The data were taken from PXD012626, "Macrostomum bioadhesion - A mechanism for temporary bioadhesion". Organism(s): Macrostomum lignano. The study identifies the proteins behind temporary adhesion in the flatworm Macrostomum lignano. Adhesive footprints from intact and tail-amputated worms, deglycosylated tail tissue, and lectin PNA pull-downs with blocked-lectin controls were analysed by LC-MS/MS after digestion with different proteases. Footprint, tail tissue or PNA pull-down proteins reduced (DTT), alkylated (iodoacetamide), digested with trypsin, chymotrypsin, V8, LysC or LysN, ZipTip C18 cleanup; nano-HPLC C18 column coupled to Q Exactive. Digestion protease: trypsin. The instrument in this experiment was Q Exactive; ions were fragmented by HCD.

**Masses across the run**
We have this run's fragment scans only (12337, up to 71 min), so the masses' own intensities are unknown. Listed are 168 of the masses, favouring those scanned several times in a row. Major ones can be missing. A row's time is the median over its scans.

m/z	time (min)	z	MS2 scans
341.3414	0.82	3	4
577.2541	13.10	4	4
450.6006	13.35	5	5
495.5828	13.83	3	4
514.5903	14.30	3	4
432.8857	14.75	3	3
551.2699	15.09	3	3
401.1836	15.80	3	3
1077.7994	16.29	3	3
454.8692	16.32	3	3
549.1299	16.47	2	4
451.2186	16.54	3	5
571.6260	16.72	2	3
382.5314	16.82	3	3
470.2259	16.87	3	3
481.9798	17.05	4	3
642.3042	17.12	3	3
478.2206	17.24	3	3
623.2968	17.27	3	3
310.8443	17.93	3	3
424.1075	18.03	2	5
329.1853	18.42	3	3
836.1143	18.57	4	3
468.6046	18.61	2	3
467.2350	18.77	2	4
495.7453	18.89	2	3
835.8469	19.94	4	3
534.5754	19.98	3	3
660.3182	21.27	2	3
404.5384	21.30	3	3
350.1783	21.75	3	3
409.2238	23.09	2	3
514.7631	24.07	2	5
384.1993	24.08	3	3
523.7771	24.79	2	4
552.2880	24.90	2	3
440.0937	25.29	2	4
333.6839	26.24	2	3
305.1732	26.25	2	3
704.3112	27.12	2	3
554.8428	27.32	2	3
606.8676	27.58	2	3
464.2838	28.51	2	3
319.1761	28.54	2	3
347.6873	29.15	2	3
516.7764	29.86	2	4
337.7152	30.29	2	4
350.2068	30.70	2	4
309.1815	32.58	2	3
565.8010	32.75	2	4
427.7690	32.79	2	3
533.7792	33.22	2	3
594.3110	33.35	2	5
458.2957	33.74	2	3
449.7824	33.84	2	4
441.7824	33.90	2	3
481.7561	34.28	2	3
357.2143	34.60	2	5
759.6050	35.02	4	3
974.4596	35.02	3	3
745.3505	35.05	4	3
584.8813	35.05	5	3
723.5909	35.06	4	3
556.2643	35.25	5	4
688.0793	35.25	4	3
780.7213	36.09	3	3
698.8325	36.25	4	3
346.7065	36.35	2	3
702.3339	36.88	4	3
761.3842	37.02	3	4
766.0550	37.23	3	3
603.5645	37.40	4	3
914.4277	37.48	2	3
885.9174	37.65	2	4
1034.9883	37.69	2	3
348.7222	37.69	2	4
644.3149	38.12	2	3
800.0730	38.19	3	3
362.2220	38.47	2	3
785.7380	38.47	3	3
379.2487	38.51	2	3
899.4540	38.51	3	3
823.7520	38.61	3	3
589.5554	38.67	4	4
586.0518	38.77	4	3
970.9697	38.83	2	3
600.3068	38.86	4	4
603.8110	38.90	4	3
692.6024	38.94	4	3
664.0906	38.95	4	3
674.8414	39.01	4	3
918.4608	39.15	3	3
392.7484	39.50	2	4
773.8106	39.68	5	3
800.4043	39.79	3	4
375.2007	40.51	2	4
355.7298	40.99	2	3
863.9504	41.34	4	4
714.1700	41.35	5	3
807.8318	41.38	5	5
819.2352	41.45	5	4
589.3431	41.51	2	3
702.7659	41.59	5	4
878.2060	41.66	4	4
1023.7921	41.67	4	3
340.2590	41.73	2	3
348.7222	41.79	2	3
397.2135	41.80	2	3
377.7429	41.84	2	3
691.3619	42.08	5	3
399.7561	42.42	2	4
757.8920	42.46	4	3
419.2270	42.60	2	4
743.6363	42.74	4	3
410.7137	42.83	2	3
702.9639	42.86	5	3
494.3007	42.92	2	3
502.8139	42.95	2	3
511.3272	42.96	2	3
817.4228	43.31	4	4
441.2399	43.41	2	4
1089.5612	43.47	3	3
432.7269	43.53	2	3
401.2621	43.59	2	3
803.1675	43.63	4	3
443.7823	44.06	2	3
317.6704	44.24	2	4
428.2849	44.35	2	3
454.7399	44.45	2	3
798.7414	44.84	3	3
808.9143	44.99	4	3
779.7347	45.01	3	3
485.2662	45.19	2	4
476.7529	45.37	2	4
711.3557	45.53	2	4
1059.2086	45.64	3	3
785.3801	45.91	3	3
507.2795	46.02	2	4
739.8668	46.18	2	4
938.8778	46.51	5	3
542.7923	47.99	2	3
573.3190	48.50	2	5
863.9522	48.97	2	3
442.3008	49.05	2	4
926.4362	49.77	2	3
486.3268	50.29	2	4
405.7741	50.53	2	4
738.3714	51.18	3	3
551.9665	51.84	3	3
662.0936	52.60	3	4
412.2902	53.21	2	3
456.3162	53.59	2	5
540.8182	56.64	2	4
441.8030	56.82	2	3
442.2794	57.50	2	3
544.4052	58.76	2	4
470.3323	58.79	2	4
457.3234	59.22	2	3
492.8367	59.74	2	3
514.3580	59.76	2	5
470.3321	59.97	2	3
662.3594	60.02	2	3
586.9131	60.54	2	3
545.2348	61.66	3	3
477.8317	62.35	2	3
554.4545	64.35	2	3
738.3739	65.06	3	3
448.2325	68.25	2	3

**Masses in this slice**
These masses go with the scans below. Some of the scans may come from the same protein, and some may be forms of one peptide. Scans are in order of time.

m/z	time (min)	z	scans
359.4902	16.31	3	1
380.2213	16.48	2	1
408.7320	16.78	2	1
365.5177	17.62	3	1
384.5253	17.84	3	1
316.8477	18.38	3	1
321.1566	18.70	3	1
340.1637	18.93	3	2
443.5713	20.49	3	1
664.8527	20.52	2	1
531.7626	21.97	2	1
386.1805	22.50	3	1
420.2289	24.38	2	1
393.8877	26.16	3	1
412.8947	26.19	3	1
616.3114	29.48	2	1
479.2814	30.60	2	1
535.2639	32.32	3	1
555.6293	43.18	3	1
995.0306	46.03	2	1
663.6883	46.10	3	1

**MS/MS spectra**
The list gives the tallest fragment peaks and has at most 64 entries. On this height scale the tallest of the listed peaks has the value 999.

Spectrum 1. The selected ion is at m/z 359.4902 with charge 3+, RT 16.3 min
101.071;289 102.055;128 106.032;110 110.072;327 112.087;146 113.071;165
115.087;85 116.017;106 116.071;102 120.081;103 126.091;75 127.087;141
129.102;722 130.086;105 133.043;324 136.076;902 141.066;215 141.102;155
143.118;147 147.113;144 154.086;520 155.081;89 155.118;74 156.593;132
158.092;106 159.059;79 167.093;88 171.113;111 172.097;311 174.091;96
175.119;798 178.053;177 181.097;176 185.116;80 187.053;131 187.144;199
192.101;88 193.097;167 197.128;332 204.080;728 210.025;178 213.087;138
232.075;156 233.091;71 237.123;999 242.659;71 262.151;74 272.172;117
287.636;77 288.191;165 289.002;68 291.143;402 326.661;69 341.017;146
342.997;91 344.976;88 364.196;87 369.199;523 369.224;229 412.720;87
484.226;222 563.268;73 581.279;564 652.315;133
Call: TYC(cam)APDGHR
Probability correct: 0.99
Source protein: VWFA domain-containing protein (BOX15_Mlig022224g1, A0A267GJ37)
Assignments: 237.123 -> a2, 136.076 -> imm Y, 175.119 -> y1, 581.279 -> y5, 369.199 -> y3, 291.143 -> y5++, 110.072 -> imm H, 133.043 -> imm C(cam), 484.226 -> y4, 112.087 -> imm R-NH3, 652.315 -> y6, 156.593 -> y2++, 158.092 -> y1-NH3, 563.268 -> y5-H2O, 326.661 -> y6++

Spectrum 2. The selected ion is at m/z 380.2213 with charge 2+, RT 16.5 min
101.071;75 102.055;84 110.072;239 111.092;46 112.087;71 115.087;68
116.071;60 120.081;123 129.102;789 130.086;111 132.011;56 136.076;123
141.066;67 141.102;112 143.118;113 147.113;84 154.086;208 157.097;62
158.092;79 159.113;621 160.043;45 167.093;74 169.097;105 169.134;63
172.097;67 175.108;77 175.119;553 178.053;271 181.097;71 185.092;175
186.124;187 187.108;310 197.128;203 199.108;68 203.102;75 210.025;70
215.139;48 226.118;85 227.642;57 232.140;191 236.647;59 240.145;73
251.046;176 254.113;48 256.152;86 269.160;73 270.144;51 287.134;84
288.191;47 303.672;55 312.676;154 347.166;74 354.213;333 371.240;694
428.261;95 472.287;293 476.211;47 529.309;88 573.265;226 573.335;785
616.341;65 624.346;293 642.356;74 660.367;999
Call: VSTTPVR
Probability correct: 0.99
Source protein: VWFA domain-containing protein (BOX15_Mlig022224g1, A0A267GJ37)
Assignments: 660.367 -> y6, 573.335 -> y5, 371.240 -> y3, 159.113 -> a2, 175.119 -> y1, 354.213 -> y3-NH3, 187.108 -> b2, 472.287 -> y4, 197.128 -> PV internal, 185.092 -> TT-H2O internal, 169.097 -> b2-H2O, 158.092 -> y1-NH3, 175.108 -> TT-CO internal, 203.102 -> TT internal, 642.356 -> y6-H2O, 181.097 -> TP-H2O internal, 112.087 -> imm R-NH3, 199.108 -> TP internal, 169.134 -> PV-CO internal, 236.647 -> y4++, 227.642 -> y4-H2O++, 270.144 -> b3-H2O

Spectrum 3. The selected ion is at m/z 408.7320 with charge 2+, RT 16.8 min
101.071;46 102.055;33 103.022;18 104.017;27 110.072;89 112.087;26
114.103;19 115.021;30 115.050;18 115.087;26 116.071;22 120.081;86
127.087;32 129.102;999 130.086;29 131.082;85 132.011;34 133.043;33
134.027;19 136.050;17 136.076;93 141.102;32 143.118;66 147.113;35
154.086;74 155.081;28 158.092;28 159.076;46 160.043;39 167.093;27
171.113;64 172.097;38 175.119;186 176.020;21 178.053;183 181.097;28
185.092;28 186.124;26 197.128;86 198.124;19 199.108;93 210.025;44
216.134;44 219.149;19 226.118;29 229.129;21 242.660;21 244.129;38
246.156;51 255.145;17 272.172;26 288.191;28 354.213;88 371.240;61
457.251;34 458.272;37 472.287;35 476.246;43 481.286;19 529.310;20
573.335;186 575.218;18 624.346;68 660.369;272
Compared with scan 2, this peptide measures about 57.02 Da heavier. Shared peaks include that scan's y1, y3, y4, y5 and y6. Moved by the same mass: scan 2's b2 to 244.129.
Call: (cam)-VSTTPVR
Probability correct: 0.85
Source protein: VWFA domain-containing protein (BOX15_Mlig022224g1, A0A267GJ37)
Assignments: 129.102 -> a1, 660.369 -> y6, 573.335 -> y5, 175.119 -> y1, 199.108 -> TP internal, 354.213 -> y3-NH3, 197.128 -> PV internal, 171.113 -> TP-CO internal, 371.240 -> y3, 216.134 -> a2, 244.129 -> b2, 472.287 -> y4, 226.118 -> b2-H2O, 181.097 -> TP-H2O internal, 158.092 -> y1-NH3, 112.087 -> imm R-NH3

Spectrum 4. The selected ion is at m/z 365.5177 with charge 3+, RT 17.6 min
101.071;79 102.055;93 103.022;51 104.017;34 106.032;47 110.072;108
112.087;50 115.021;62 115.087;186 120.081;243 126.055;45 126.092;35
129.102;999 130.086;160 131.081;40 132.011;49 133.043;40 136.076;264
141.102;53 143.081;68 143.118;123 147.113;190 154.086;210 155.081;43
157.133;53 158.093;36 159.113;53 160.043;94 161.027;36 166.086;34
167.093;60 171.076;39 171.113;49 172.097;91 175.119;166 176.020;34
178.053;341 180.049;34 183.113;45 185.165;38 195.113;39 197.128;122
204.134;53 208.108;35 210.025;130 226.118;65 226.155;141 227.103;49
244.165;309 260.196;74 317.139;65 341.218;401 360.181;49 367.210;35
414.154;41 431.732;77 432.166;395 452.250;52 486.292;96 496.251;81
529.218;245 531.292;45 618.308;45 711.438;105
Call: RC(cam)DPPQPPK
Probability correct: 0.99
Source protein: VWFA domain-containing protein (BOX15_Mlig022224g1, A0A267GJ37)
Assignments: 129.102 -> y1-H2O, 341.218 -> y3, 432.166 -> b3, 244.165 -> y2, 529.218 -> b4, 147.113 -> y1, 130.086 -> y1-NH3, 226.155 -> y2-H2O, 101.071 -> imm Q, 317.139 -> b2, 452.250 -> y4-NH3, 112.087 -> imm R-NH3, 171.113 -> y3++, 414.154 -> b3-H2O, 133.043 -> imm C(cam)

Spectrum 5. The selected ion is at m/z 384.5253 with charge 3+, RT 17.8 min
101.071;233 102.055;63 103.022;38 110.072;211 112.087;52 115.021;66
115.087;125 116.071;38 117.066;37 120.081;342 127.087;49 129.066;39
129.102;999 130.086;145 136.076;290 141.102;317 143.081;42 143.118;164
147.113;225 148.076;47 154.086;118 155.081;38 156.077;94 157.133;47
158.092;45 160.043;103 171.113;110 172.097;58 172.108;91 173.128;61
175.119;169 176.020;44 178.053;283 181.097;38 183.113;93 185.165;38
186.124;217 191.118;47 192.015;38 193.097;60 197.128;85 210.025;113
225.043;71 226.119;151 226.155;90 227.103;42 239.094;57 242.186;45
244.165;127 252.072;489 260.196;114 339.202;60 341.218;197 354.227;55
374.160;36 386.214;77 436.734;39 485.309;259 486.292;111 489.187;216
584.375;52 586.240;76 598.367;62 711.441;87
Call: (cam)-RC(cam)DPPQPPK
Probability correct: 0.35
Source protein: VWFA domain-containing protein (BOX15_Mlig022224g1, A0A267GJ37), if the peptide is right
Assignments: 129.102 -> y1-H2O, 101.071 -> imm Q, 147.113 -> y1, 489.187 -> b3, 341.218 -> y3, 130.086 -> y1-NH3, 244.165 -> y2, 171.113 -> y3++, 226.155 -> y2-H2O, 586.240 -> b4, 112.087 -> imm R-NH3, 374.160 -> b2

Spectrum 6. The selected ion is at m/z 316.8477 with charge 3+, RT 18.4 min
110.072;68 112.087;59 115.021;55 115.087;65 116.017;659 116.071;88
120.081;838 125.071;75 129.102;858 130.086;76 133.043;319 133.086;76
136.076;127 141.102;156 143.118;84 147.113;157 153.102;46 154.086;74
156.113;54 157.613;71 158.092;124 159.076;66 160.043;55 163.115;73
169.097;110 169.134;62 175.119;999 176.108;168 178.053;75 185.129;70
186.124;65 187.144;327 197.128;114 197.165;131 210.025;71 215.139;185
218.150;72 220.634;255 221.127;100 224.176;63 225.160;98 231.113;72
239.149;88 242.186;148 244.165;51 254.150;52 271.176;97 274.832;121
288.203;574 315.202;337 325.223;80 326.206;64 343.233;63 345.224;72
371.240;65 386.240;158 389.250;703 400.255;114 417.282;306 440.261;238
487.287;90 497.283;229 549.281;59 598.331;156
Call: KLTGC(cam)TIR
Probability correct: 0.99
Source protein: VWFA domain-containing protein (BOX15_Mlig022224g1, A0A267GJ37)
Assignments: 175.119 -> y1, 389.250 -> y3, 288.203 -> y2, 133.043 -> imm C(cam), 242.186 -> b2, 158.092 -> y1-NH3, 400.255 -> b4, 225.160 -> b2-NH3, 271.176 -> y2-NH3, 325.223 -> b3-H2O, 163.115 -> b3-H2O++, 371.240 -> y3-H2O, 186.124 -> y3-H2O++, 326.206 -> b3-NH3, 224.176 -> b2-H2O, 343.233 -> b3, 549.281 -> y4, 112.087 -> imm R-NH3

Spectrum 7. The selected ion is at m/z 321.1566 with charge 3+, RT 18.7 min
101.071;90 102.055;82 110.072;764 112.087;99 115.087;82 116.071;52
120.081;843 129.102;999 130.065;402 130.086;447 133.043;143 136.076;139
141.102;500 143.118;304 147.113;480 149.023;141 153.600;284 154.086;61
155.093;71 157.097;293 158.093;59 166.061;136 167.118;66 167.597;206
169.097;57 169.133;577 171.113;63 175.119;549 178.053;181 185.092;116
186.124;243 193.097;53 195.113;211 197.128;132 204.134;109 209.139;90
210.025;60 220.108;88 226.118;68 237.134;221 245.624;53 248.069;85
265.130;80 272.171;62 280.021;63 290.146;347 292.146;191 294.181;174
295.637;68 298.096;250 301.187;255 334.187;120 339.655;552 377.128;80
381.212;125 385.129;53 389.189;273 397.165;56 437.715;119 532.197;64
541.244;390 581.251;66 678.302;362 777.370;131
Call: SPVHC(cam)SFK
Probability correct: 0.99
Source protein: VWFA domain-containing protein (BOX15_Mlig022224g1, A0A267GJ37)
Assignments: 129.102 -> y1-H2O, 120.081 -> imm F, 110.072 -> imm H, 339.655 -> y5++, 147.113 -> y1, 130.086 -> y1-NH3, 541.244 -> y4, 678.302 -> y5, 157.097 -> a2, 389.189 -> y6++, 292.146 -> y7+++, 294.181 -> y2, 133.043 -> imm C(cam), 777.370 -> y6, 381.212 -> y3, 334.187 -> PVH internal, 437.715 -> y7++, 185.092 -> b2, 581.251 -> b5, 532.197 -> HC(cam)SF internal, 397.165 -> VHC(cam) internal, 385.129 -> HC(cam)S internal

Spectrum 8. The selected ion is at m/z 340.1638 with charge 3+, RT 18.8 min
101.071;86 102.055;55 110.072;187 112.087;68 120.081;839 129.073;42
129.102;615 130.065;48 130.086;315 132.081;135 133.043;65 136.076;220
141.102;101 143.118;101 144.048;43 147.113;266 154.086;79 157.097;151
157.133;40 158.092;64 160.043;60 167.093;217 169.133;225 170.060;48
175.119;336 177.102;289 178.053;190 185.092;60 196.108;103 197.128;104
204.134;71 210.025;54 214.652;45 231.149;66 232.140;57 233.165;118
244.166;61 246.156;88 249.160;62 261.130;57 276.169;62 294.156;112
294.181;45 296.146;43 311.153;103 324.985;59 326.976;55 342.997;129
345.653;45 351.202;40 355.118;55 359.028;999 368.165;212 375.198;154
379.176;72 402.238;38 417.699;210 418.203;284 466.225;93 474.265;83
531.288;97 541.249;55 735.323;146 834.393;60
Relative to scan 7, the neutral mass is about 57.02 Da heavier. Shared peaks include that scan's b2, y1, y2 and y4. Shifted by that mass, divided by the ion's charge: that scan's y5 to 735.323, y5++ to 368.165, y6 to 834.393, y6++ to 417.699, y7++ to 466.225.
Call: SPVH(cam)C(cam)SFK
Probability correct: 0.90
Source protein: VWFA domain-containing protein (BOX15_Mlig022224g1, A0A267GJ37)
Assignments: 120.081 -> imm F, 129.102 -> y1-H2O, 130.086 -> y1-NH3, 147.113 -> y1, 368.165 -> y5++, 417.699 -> y6++, 110.072 -> imm H, 157.097 -> a2, 735.323 -> y5, 311.153 -> y7+++, 466.225 -> y7++, 133.043 -> imm C(cam), 276.169 -> y2-H2O, 185.092 -> b2, 834.393 -> y6, 541.249 -> y4, 294.181 -> y2

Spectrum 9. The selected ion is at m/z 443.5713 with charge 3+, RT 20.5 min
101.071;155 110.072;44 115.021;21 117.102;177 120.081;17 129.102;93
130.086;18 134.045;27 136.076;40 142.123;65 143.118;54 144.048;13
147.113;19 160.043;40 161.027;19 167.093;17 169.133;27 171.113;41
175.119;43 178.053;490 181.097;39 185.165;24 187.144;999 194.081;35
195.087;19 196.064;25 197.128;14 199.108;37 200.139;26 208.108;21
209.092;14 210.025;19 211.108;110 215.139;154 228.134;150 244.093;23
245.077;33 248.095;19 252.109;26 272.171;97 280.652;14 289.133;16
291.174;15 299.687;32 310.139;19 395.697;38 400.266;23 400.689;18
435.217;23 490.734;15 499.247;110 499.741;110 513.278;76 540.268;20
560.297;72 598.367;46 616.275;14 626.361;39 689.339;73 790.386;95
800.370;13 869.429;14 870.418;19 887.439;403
Call: TIVQPTEC(cam)KPR
Probability correct: 0.99
Source protein: VWFA domain-containing protein (BOX15_Mlig022224g1, A0A267GJ37)
Assignments: 187.144 -> a2, 887.439 -> y7, 101.071 -> imm Q, 215.139 -> b2, 228.134 -> VQ internal, 499.741 -> y8-NH3++, 499.247 -> y8-H2O++, 272.171 -> y2, 790.386 -> y6, 689.339 -> y5, 560.297 -> y4, 175.119 -> y1, 171.113 -> PT-CO internal, 181.097 -> PT-H2O internal, 395.697 -> y6++, 199.108 -> PT internal, 200.139 -> VQ-CO internal, 400.266 -> y3, 435.217 -> y7-H2O++, 870.418 -> y7-NH3, 289.133 -> C(cam)K internal, 869.429 -> y7-H2O, 280.652 -> y4++, 197.128 -> b2-H2O, 616.275 -> PTEC(cam)K internal

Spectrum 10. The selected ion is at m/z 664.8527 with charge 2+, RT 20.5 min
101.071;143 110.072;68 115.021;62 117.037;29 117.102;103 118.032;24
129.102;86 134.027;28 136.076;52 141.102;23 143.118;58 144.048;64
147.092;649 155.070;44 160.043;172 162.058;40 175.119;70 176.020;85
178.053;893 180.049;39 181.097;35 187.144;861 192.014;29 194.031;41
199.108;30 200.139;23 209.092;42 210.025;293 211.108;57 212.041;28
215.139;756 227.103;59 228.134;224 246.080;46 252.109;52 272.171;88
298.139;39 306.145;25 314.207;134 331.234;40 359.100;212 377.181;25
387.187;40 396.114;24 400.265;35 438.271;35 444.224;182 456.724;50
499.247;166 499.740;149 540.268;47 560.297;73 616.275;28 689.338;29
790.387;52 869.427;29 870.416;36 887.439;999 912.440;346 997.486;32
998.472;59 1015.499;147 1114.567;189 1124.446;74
The same neutral mass as scan 9, in a different charge state and at about the same time. Recurring here: scan 9's b2, y1, y2, y3, y4, y5, y6 and y7.
Call: TIVQPTEC(cam)KPR
Probability correct: 0.99
Source protein: VWFA domain-containing protein (BOX15_Mlig022224g1, A0A267GJ37)
Assignments: 887.439 -> y7, 187.144 -> a2, 215.139 -> b2, 228.134 -> VQ internal, 1114.567 -> y9, 444.224 -> y7++, 499.247 -> y8-H2O++, 499.740 -> y8-NH3++, 1015.499 -> y8, 101.071 -> imm Q, 314.207 -> b3, 272.171 -> y2, 560.297 -> y4, 175.119 -> y1, 998.472 -> y8-NH3, 790.387 -> y6, 387.187 -> y6-NH3++, 870.416 -> y7-NH3, 400.265 -> y3, 181.097 -> PT-H2O internal, 438.271 -> IVQP internal, 997.486 -> y8-H2O, 199.108 -> PT internal, 869.427 -> y7-H2O, 689.338 -> y5, 616.275 -> PTEC(cam)K internal, 200.139 -> VQ-CO internal

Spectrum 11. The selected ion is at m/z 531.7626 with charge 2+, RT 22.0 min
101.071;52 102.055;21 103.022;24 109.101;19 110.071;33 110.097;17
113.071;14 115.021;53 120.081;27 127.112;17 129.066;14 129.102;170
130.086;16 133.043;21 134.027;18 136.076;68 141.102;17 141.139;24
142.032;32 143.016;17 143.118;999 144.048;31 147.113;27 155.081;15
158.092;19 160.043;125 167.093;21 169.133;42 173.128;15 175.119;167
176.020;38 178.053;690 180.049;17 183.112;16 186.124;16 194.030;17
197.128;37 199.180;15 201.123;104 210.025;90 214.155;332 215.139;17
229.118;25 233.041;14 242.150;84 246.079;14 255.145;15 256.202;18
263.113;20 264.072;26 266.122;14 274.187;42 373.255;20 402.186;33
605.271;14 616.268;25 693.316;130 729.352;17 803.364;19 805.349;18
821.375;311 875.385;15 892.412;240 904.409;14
Call: (cam)-LAQC(cam)C(cam)VVR
Probability correct: 0.85
Source protein: VWFA domain-containing protein (BOX15_Mlig022224g1, A0A267GJ37)
Assignments: 143.118 -> a1, 214.155 -> a2, 821.375 -> y6, 892.412 -> y7, 175.119 -> y1, 693.316 -> y5, 242.150 -> b2, 101.071 -> imm Q, 274.187 -> y2, 133.043 -> imm C(cam), 373.255 -> y3, 158.092 -> y1-NH3, 875.385 -> y7-NH3

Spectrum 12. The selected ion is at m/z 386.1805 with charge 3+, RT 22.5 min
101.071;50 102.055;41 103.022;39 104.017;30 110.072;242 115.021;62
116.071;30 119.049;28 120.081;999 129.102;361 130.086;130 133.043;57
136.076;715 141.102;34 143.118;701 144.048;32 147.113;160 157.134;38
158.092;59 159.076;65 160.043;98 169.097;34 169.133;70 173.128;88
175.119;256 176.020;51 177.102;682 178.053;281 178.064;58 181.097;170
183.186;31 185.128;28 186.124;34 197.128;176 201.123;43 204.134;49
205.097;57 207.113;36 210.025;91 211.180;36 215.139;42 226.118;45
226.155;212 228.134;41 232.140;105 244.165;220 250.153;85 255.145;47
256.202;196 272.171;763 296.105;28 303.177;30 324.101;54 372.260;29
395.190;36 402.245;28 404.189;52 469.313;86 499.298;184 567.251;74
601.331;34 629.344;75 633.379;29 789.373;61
Call: GFYC(cam)C(cam)PKPK
Probability correct: 0.99
Source protein: VWFA domain-containing protein (BOX15_Mlig022224g1, A0A267GJ37)
Assignments: 120.081 -> imm F, 136.076 -> imm Y, 177.102 -> a2, 129.102 -> y1-H2O, 244.165 -> y2, 226.155 -> y2-H2O, 147.113 -> y1, 130.086 -> y1-NH3, 469.313 -> y4, 629.344 -> y5, 789.373 -> y6, 133.043 -> imm C(cam), 205.097 -> b2, 395.190 -> y6++, 372.260 -> y3

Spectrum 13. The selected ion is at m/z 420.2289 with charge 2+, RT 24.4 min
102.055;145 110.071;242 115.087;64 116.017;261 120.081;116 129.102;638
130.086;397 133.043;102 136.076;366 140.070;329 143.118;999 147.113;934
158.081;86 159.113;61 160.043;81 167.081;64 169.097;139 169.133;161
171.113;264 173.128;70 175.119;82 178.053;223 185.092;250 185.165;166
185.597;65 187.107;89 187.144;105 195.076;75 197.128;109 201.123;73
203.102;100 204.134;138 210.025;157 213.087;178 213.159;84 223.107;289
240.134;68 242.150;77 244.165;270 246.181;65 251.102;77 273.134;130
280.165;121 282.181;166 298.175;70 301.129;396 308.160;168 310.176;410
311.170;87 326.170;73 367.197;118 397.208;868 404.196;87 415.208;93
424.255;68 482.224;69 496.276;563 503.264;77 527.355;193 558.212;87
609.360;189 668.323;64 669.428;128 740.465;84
Call: ETIVSYK
Probability correct: 0.99
Source protein: VWFA domain-containing protein (BOX15_Mlig022224g1, A0A267GJ37)
Assignments: 147.113 -> y1, 397.208 -> y3, 129.102 -> y1-H2O, 496.276 -> y4, 310.176 -> y2, 130.086 -> y1-NH3, 136.076 -> imm Y, 609.360 -> y5, 213.087 -> b2-H2O, 102.055 -> a1, 203.102 -> a2, 326.170 -> b3-H2O

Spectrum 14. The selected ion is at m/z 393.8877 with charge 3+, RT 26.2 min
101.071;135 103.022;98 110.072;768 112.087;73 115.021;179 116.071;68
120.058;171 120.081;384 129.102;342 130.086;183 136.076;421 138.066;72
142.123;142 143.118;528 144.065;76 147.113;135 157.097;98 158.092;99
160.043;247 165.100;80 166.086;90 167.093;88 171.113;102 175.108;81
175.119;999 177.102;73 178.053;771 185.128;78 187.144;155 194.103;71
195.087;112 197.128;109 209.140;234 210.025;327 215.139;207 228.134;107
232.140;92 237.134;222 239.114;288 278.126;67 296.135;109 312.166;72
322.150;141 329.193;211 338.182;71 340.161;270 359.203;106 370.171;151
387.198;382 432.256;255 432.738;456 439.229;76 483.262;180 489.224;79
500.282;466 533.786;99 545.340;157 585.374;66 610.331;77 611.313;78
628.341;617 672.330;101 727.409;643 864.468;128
Call: ITTHVQLPDR
Probability correct: 0.99
Source protein: VWFA domain-containing protein (BOX15_Mlig022224g1, A0A267GJ37)
Assignments: 175.119 -> y1, 110.072 -> imm H, 727.409 -> y6, 628.341 -> y5, 500.282 -> y4, 432.738 -> y7++, 387.198 -> y3, 239.114 -> TH internal, 340.161 -> TTH internal, 209.140 -> HV-CO internal, 237.134 -> HV internal, 215.139 -> b2, 483.262 -> y8++, 187.144 -> a2, 370.171 -> y3-NH3, 322.150 -> TTH-H2O internal, 101.071 -> imm Q, 864.468 -> y7, 197.128 -> b2-H2O, 228.134 -> VQ internal, 533.786 -> y9++, 158.092 -> y1-NH3, 611.313 -> y5-NH3, 610.331 -> y5-H2O, 439.229 -> TTHV internal, 112.087 -> imm R-NH3, 194.103 -> y3++, 338.182 -> THV internal

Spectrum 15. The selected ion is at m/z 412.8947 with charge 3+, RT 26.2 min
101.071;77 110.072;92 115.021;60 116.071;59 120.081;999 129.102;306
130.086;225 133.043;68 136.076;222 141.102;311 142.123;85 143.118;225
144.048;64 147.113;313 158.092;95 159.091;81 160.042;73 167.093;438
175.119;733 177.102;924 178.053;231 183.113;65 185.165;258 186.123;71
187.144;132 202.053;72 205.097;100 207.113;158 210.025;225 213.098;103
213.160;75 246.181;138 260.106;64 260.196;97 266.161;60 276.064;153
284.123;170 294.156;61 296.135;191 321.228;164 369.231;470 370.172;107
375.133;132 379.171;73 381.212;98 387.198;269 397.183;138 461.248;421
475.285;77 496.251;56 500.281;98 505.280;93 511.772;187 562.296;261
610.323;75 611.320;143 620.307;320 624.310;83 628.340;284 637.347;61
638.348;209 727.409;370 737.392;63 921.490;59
Relative to scan 14, this peptide measures about 57.02 Da heavier. The peaks in common include that scan's y1, y3, y4, y5 and y6. Moved by the same mass, divided by the ion's charge: scan 14's y7 to 921.490, y7++ to 461.248, y8++ to 511.772, y9++ to 562.296.
Call: ITTH(cam)VQLPDR
Probability correct: 0.90
Source protein: VWFA domain-containing protein (BOX15_Mlig022224g1, A0A267GJ37)
Assignments: 175.119 -> y1, 461.248 -> y7++, 727.409 -> y6, 628.340 -> y5, 387.198 -> y3, 562.296 -> y9++, 511.772 -> y8++, 611.320 -> y5-NH3, 397.183 -> TTH(cam) internal, 187.144 -> a2, 370.172 -> y3-NH3, 500.281 -> y4, 158.092 -> y1-NH3, 110.072 -> imm H, 101.071 -> imm Q, 379.171 -> TTH(cam)-H2O internal, 737.392 -> b6, 921.490 -> y7, 496.251 -> TTH(cam)V internal

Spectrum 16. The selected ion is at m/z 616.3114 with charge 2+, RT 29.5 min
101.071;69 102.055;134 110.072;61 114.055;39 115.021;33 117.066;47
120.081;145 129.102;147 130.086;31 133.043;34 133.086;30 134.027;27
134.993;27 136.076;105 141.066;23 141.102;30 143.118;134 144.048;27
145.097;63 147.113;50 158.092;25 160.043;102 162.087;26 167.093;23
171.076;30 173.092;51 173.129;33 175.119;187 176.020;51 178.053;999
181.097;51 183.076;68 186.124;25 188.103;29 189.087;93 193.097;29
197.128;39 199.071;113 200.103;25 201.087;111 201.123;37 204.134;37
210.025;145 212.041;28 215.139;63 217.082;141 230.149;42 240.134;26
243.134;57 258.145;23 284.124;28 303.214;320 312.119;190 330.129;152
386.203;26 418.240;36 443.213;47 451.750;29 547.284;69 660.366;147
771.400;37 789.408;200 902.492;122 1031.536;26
Call: (ac)-ASELEIEDKR
Probability correct: 0.99
Source protein: AAA+ ATPase domain-containing protein (BOX15_Mlig011101g2, A0A267EKG0)
Assignments: 303.214 -> y2, 789.408 -> y6, 312.119 -> b3-H2O, 175.119 -> y1, 330.129 -> b3, 660.366 -> y5, 102.055 -> imm E, 902.492 -> y7, 201.087 -> b2, 547.284 -> y4, 183.076 -> b2-H2O, 173.092 -> a2, 443.213 -> b4, 114.055 -> b1, 771.400 -> y6-H2O, 418.240 -> y3, 451.750 -> y7++, 1031.536 -> y8, 386.203 -> y6-H2O++, 158.092 -> y1-NH3

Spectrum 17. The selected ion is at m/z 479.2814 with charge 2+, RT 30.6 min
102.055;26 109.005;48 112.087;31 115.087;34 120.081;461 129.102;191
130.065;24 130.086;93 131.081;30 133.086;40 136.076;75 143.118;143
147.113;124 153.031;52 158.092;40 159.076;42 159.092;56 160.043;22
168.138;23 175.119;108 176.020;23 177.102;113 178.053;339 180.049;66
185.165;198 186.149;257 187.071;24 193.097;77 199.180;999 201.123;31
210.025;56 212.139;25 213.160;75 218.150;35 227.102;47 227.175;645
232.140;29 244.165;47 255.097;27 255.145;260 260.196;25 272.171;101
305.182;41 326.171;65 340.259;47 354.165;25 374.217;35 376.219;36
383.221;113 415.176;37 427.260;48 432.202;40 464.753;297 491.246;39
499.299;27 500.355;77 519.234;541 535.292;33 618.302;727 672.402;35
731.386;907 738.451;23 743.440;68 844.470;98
Call: LLIVSC(cam)PR
Probability correct: 0.99
Source protein: 40S ribosomal protein SA (BOX15_Mlig029035g3, A0A267G4W3)
Assignments: 199.180 -> a2, 731.386 -> y6, 618.302 -> y5, 227.175 -> b2, 519.234 -> y4, 255.145 -> y2-NH3, 185.165 -> IV-CO internal, 175.119 -> y1, 272.171 -> y2, 844.470 -> y7, 213.160 -> IV internal, 340.259 -> b3, 432.202 -> y3, 158.092 -> y1-NH3, 415.176 -> y3-NH3, 112.087 -> imm R-NH3

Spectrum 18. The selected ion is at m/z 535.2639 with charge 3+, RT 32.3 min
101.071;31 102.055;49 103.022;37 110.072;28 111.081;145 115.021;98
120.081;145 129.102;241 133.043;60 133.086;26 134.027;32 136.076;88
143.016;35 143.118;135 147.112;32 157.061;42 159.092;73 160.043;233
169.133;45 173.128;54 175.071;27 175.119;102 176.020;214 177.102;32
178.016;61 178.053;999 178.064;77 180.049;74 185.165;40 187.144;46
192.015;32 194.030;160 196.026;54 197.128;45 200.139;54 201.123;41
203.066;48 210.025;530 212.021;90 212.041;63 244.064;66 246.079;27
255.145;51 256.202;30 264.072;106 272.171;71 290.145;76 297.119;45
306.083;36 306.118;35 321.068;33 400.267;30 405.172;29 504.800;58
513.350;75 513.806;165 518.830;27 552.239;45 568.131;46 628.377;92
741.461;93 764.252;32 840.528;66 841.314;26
Call: C(cam)C(cam)C(cam)SPVVLDLKPR
Probability correct: 0.90
Source protein: VWFA domain-containing protein (BOX15_Mlig022224g1, A0A267GJ37)
Assignments: 175.119 -> y1, 741.461 -> y6, 628.377 -> y5, 513.350 -> y4, 272.171 -> y2, 840.528 -> y7, 133.043 -> a1, 255.145 -> y2-NH3, 568.131 -> b4, 321.068 -> b2, 764.252 -> b6, 400.267 -> y3, 518.830 -> y9++

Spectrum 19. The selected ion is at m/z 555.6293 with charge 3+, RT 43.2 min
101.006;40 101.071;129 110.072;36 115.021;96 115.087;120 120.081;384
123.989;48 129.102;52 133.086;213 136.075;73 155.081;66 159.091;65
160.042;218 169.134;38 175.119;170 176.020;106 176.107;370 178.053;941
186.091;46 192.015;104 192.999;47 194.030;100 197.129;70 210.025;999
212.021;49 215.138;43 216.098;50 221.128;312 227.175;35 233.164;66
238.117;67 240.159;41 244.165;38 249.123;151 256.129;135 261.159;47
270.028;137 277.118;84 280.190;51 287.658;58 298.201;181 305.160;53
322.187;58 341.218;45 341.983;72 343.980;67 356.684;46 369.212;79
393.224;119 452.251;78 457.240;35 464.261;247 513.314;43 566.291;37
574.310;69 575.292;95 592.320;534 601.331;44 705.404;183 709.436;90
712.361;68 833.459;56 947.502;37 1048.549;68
Call: FTPGTLTNQIQAAFR
Probability correct: 0.99
Source protein: 40S ribosomal protein SA (BOX15_Mlig029035g3, A0A267G4W3)
Assignments: 592.320 -> y5, 120.081 -> imm F, 221.128 -> a2, 464.261 -> y4, 705.404 -> y6, 175.119 -> y1, 249.123 -> b2, 256.129 -> TPG internal, 101.071 -> imm Q, 393.224 -> y3, 575.292 -> y5-NH3, 369.212 -> PGTL internal, 1048.549 -> y9, 238.117 -> TPG-H2O internal, 322.187 -> y2, 833.459 -> y7, 305.160 -> y2-NH3, 947.502 -> y8, 457.240 -> LTNQ internal

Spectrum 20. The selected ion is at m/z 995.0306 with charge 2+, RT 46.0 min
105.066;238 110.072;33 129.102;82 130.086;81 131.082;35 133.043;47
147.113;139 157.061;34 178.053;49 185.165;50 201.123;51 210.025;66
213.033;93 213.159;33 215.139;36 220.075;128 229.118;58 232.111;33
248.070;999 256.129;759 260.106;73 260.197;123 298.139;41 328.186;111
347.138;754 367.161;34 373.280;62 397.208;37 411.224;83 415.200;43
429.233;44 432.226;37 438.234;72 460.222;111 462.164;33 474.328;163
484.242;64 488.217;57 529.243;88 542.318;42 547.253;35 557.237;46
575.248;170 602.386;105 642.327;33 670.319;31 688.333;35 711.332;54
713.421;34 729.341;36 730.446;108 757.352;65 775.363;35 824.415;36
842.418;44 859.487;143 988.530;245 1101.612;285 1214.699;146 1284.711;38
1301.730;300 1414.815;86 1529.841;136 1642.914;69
Call: SC(cam)VIDLSLLEEQQTLLK
Probability correct: 0.99
Source protein: VWFA domain-containing protein (BOX15_Mlig022224g1, A0A267GJ37)
Assignments: 248.070 -> b2, 347.138 -> b3, 1301.730 -> y11, 1101.612 -> y9, 988.530 -> y8, 575.248 -> b5, 474.328 -> y4, 1214.699 -> y10, 859.487 -> y7, 147.113 -> y1, 1529.841 -> y13, 220.075 -> a2, 260.197 -> y2, 328.186 -> VID internal, 460.222 -> b4, 730.446 -> y6, 602.386 -> y5, 1414.815 -> y12, 129.102 -> y1-H2O, 130.086 -> y1-NH3, 260.106 -> C(cam)V internal, 1642.914 -> y14, 757.352 -> b7-H2O, 373.280 -> y3, 229.118 -> ID internal, 488.217 -> C(cam)VID internal, 201.123 -> LS internal, 185.165 -> VI-CO internal, 133.043 -> imm C(cam), 557.237 -> b5-H2O, 429.233 -> IDLS internal, 1284.711 -> y11-NH3, 432.226 -> a4, 215.139 -> TL internal, 775.363 -> b7, 688.333 -> b6, 547.253 -> a5, 713.421 -> y6-NH3, 232.111 -> C(cam)V-CO internal, 213.159 -> VI internal, 670.319 -> b6-H2O

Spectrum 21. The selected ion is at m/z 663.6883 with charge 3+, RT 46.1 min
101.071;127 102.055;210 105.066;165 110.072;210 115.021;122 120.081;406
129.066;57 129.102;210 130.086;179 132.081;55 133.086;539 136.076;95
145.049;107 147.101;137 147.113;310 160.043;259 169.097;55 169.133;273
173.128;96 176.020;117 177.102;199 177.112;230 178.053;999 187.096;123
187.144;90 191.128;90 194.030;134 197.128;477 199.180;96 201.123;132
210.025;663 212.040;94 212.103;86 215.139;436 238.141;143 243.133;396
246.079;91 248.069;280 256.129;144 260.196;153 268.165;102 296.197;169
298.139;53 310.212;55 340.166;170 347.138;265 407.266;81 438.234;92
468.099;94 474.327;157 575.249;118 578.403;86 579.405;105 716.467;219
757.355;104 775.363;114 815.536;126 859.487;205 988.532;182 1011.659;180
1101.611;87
The same neutral mass as scan 20, at another charge and at about the same time. Recurring here: scan 20's b5, b7, y1, y2, y4, y7, y8 and y9.
Call: SC(cam)VIDLSLLEEQQTLLK
Probability correct: 0.99
Source protein: VWFA domain-containing protein (BOX15_Mlig022224g1, A0A267GJ37)
Assignments: 147.113 -> y1, 248.069 -> b2, 347.138 -> b3, 129.102 -> y1-H2O, 102.055 -> imm E, 859.487 -> y7, 988.532 -> y8, 130.086 -> y1-NH3, 474.327 -> y4, 260.196 -> y2, 101.071 -> imm Q, 575.249 -> b5, 775.363 -> b7, 757.355 -> b7-H2O, 187.144 -> y3++, 1101.611 -> y9

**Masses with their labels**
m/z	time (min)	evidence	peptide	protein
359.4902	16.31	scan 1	TYC(cam)APDGHR	VWFA domain-containing protein (A0A267GJ37)
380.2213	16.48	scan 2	VSTTPVR	VWFA domain-containing protein (A0A267GJ37)
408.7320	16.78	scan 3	(cam)-VSTTPVR	VWFA domain-containing protein (A0A267GJ37)
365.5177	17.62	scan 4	RC(cam)DPPQPPK	VWFA domain-containing protein (A0A267GJ37)
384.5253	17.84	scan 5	(cam)-RC(cam)DPPQPPK (only a guess)	VWFA domain-containing protein (A0A267GJ37), if the peptide is right
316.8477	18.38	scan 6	KLTGC(cam)TIR	VWFA domain-containing protein (A0A267GJ37)
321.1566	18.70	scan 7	SPVHC(cam)SFK	VWFA domain-containing protein (A0A267GJ37)
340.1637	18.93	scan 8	SPVH(cam)C(cam)SFK	VWFA domain-containing protein (A0A267GJ37)
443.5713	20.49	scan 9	TIVQPTEC(cam)KPR	VWFA domain-containing protein (A0A267GJ37)
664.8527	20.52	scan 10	TIVQPTEC(cam)KPR	VWFA domain-containing protein (A0A267GJ37)
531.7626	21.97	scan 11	(cam)-LAQC(cam)C(cam)VVR	VWFA domain-containing protein (A0A267GJ37)
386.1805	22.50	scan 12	GFYC(cam)C(cam)PKPK	VWFA domain-containing protein (A0A267GJ37)
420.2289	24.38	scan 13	ETIVSYK	VWFA domain-containing protein (A0A267GJ37)
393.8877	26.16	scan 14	ITTHVQLPDR	VWFA domain-containing protein (A0A267GJ37)
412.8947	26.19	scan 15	ITTH(cam)VQLPDR	VWFA domain-containing protein (A0A267GJ37)
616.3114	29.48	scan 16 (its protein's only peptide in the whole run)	(ac)-ASELEIEDKR	AAA+ ATPase domain-containing protein (A0A267EKG0) (rests on one peptide)
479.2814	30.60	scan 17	LLIVSC(cam)PR	40S ribosomal protein SA (A0A267G4W3)
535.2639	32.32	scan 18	C(cam)C(cam)C(cam)SPVVLDLKPR	VWFA domain-containing protein (A0A267GJ37)
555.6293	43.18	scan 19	FTPGTLTNQIQAAFR	40S ribosomal protein SA (A0A267G4W3)
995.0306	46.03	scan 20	SC(cam)VIDLSLLEEQQTLLK	VWFA domain-containing protein (A0A267GJ37)
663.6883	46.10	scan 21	SC(cam)VIDLSLLEEQQTLLK	VWFA domain-containing protein (A0A267GJ37)

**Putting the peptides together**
- Scans 1, 2, 3, 4, 6, 7, 8, 9, 10, 11, 12, 13, 14, 15, 18, 20 and 21: 12 peptides of VWFA domain-containing protein (BOX15_Mlig022224g1, A0A267GJ37). These scans cover residues 974-990, 1313-1319, 1344-1354, 1442-1450, 1546-1553, 1644-1656, 1682-1689, 1761-1767, 1918-1926, 2065-2072, 2088-2097 and 2170-2178 of its 4112 residues. Scan 5 may belong here too.
- Scans 17 and 19: 2 peptides of 40S ribosomal protein SA (BOX15_Mlig029035g3, A0A267G4W3). These scans cover residues 106-120 and 124-131 of its 291 residues.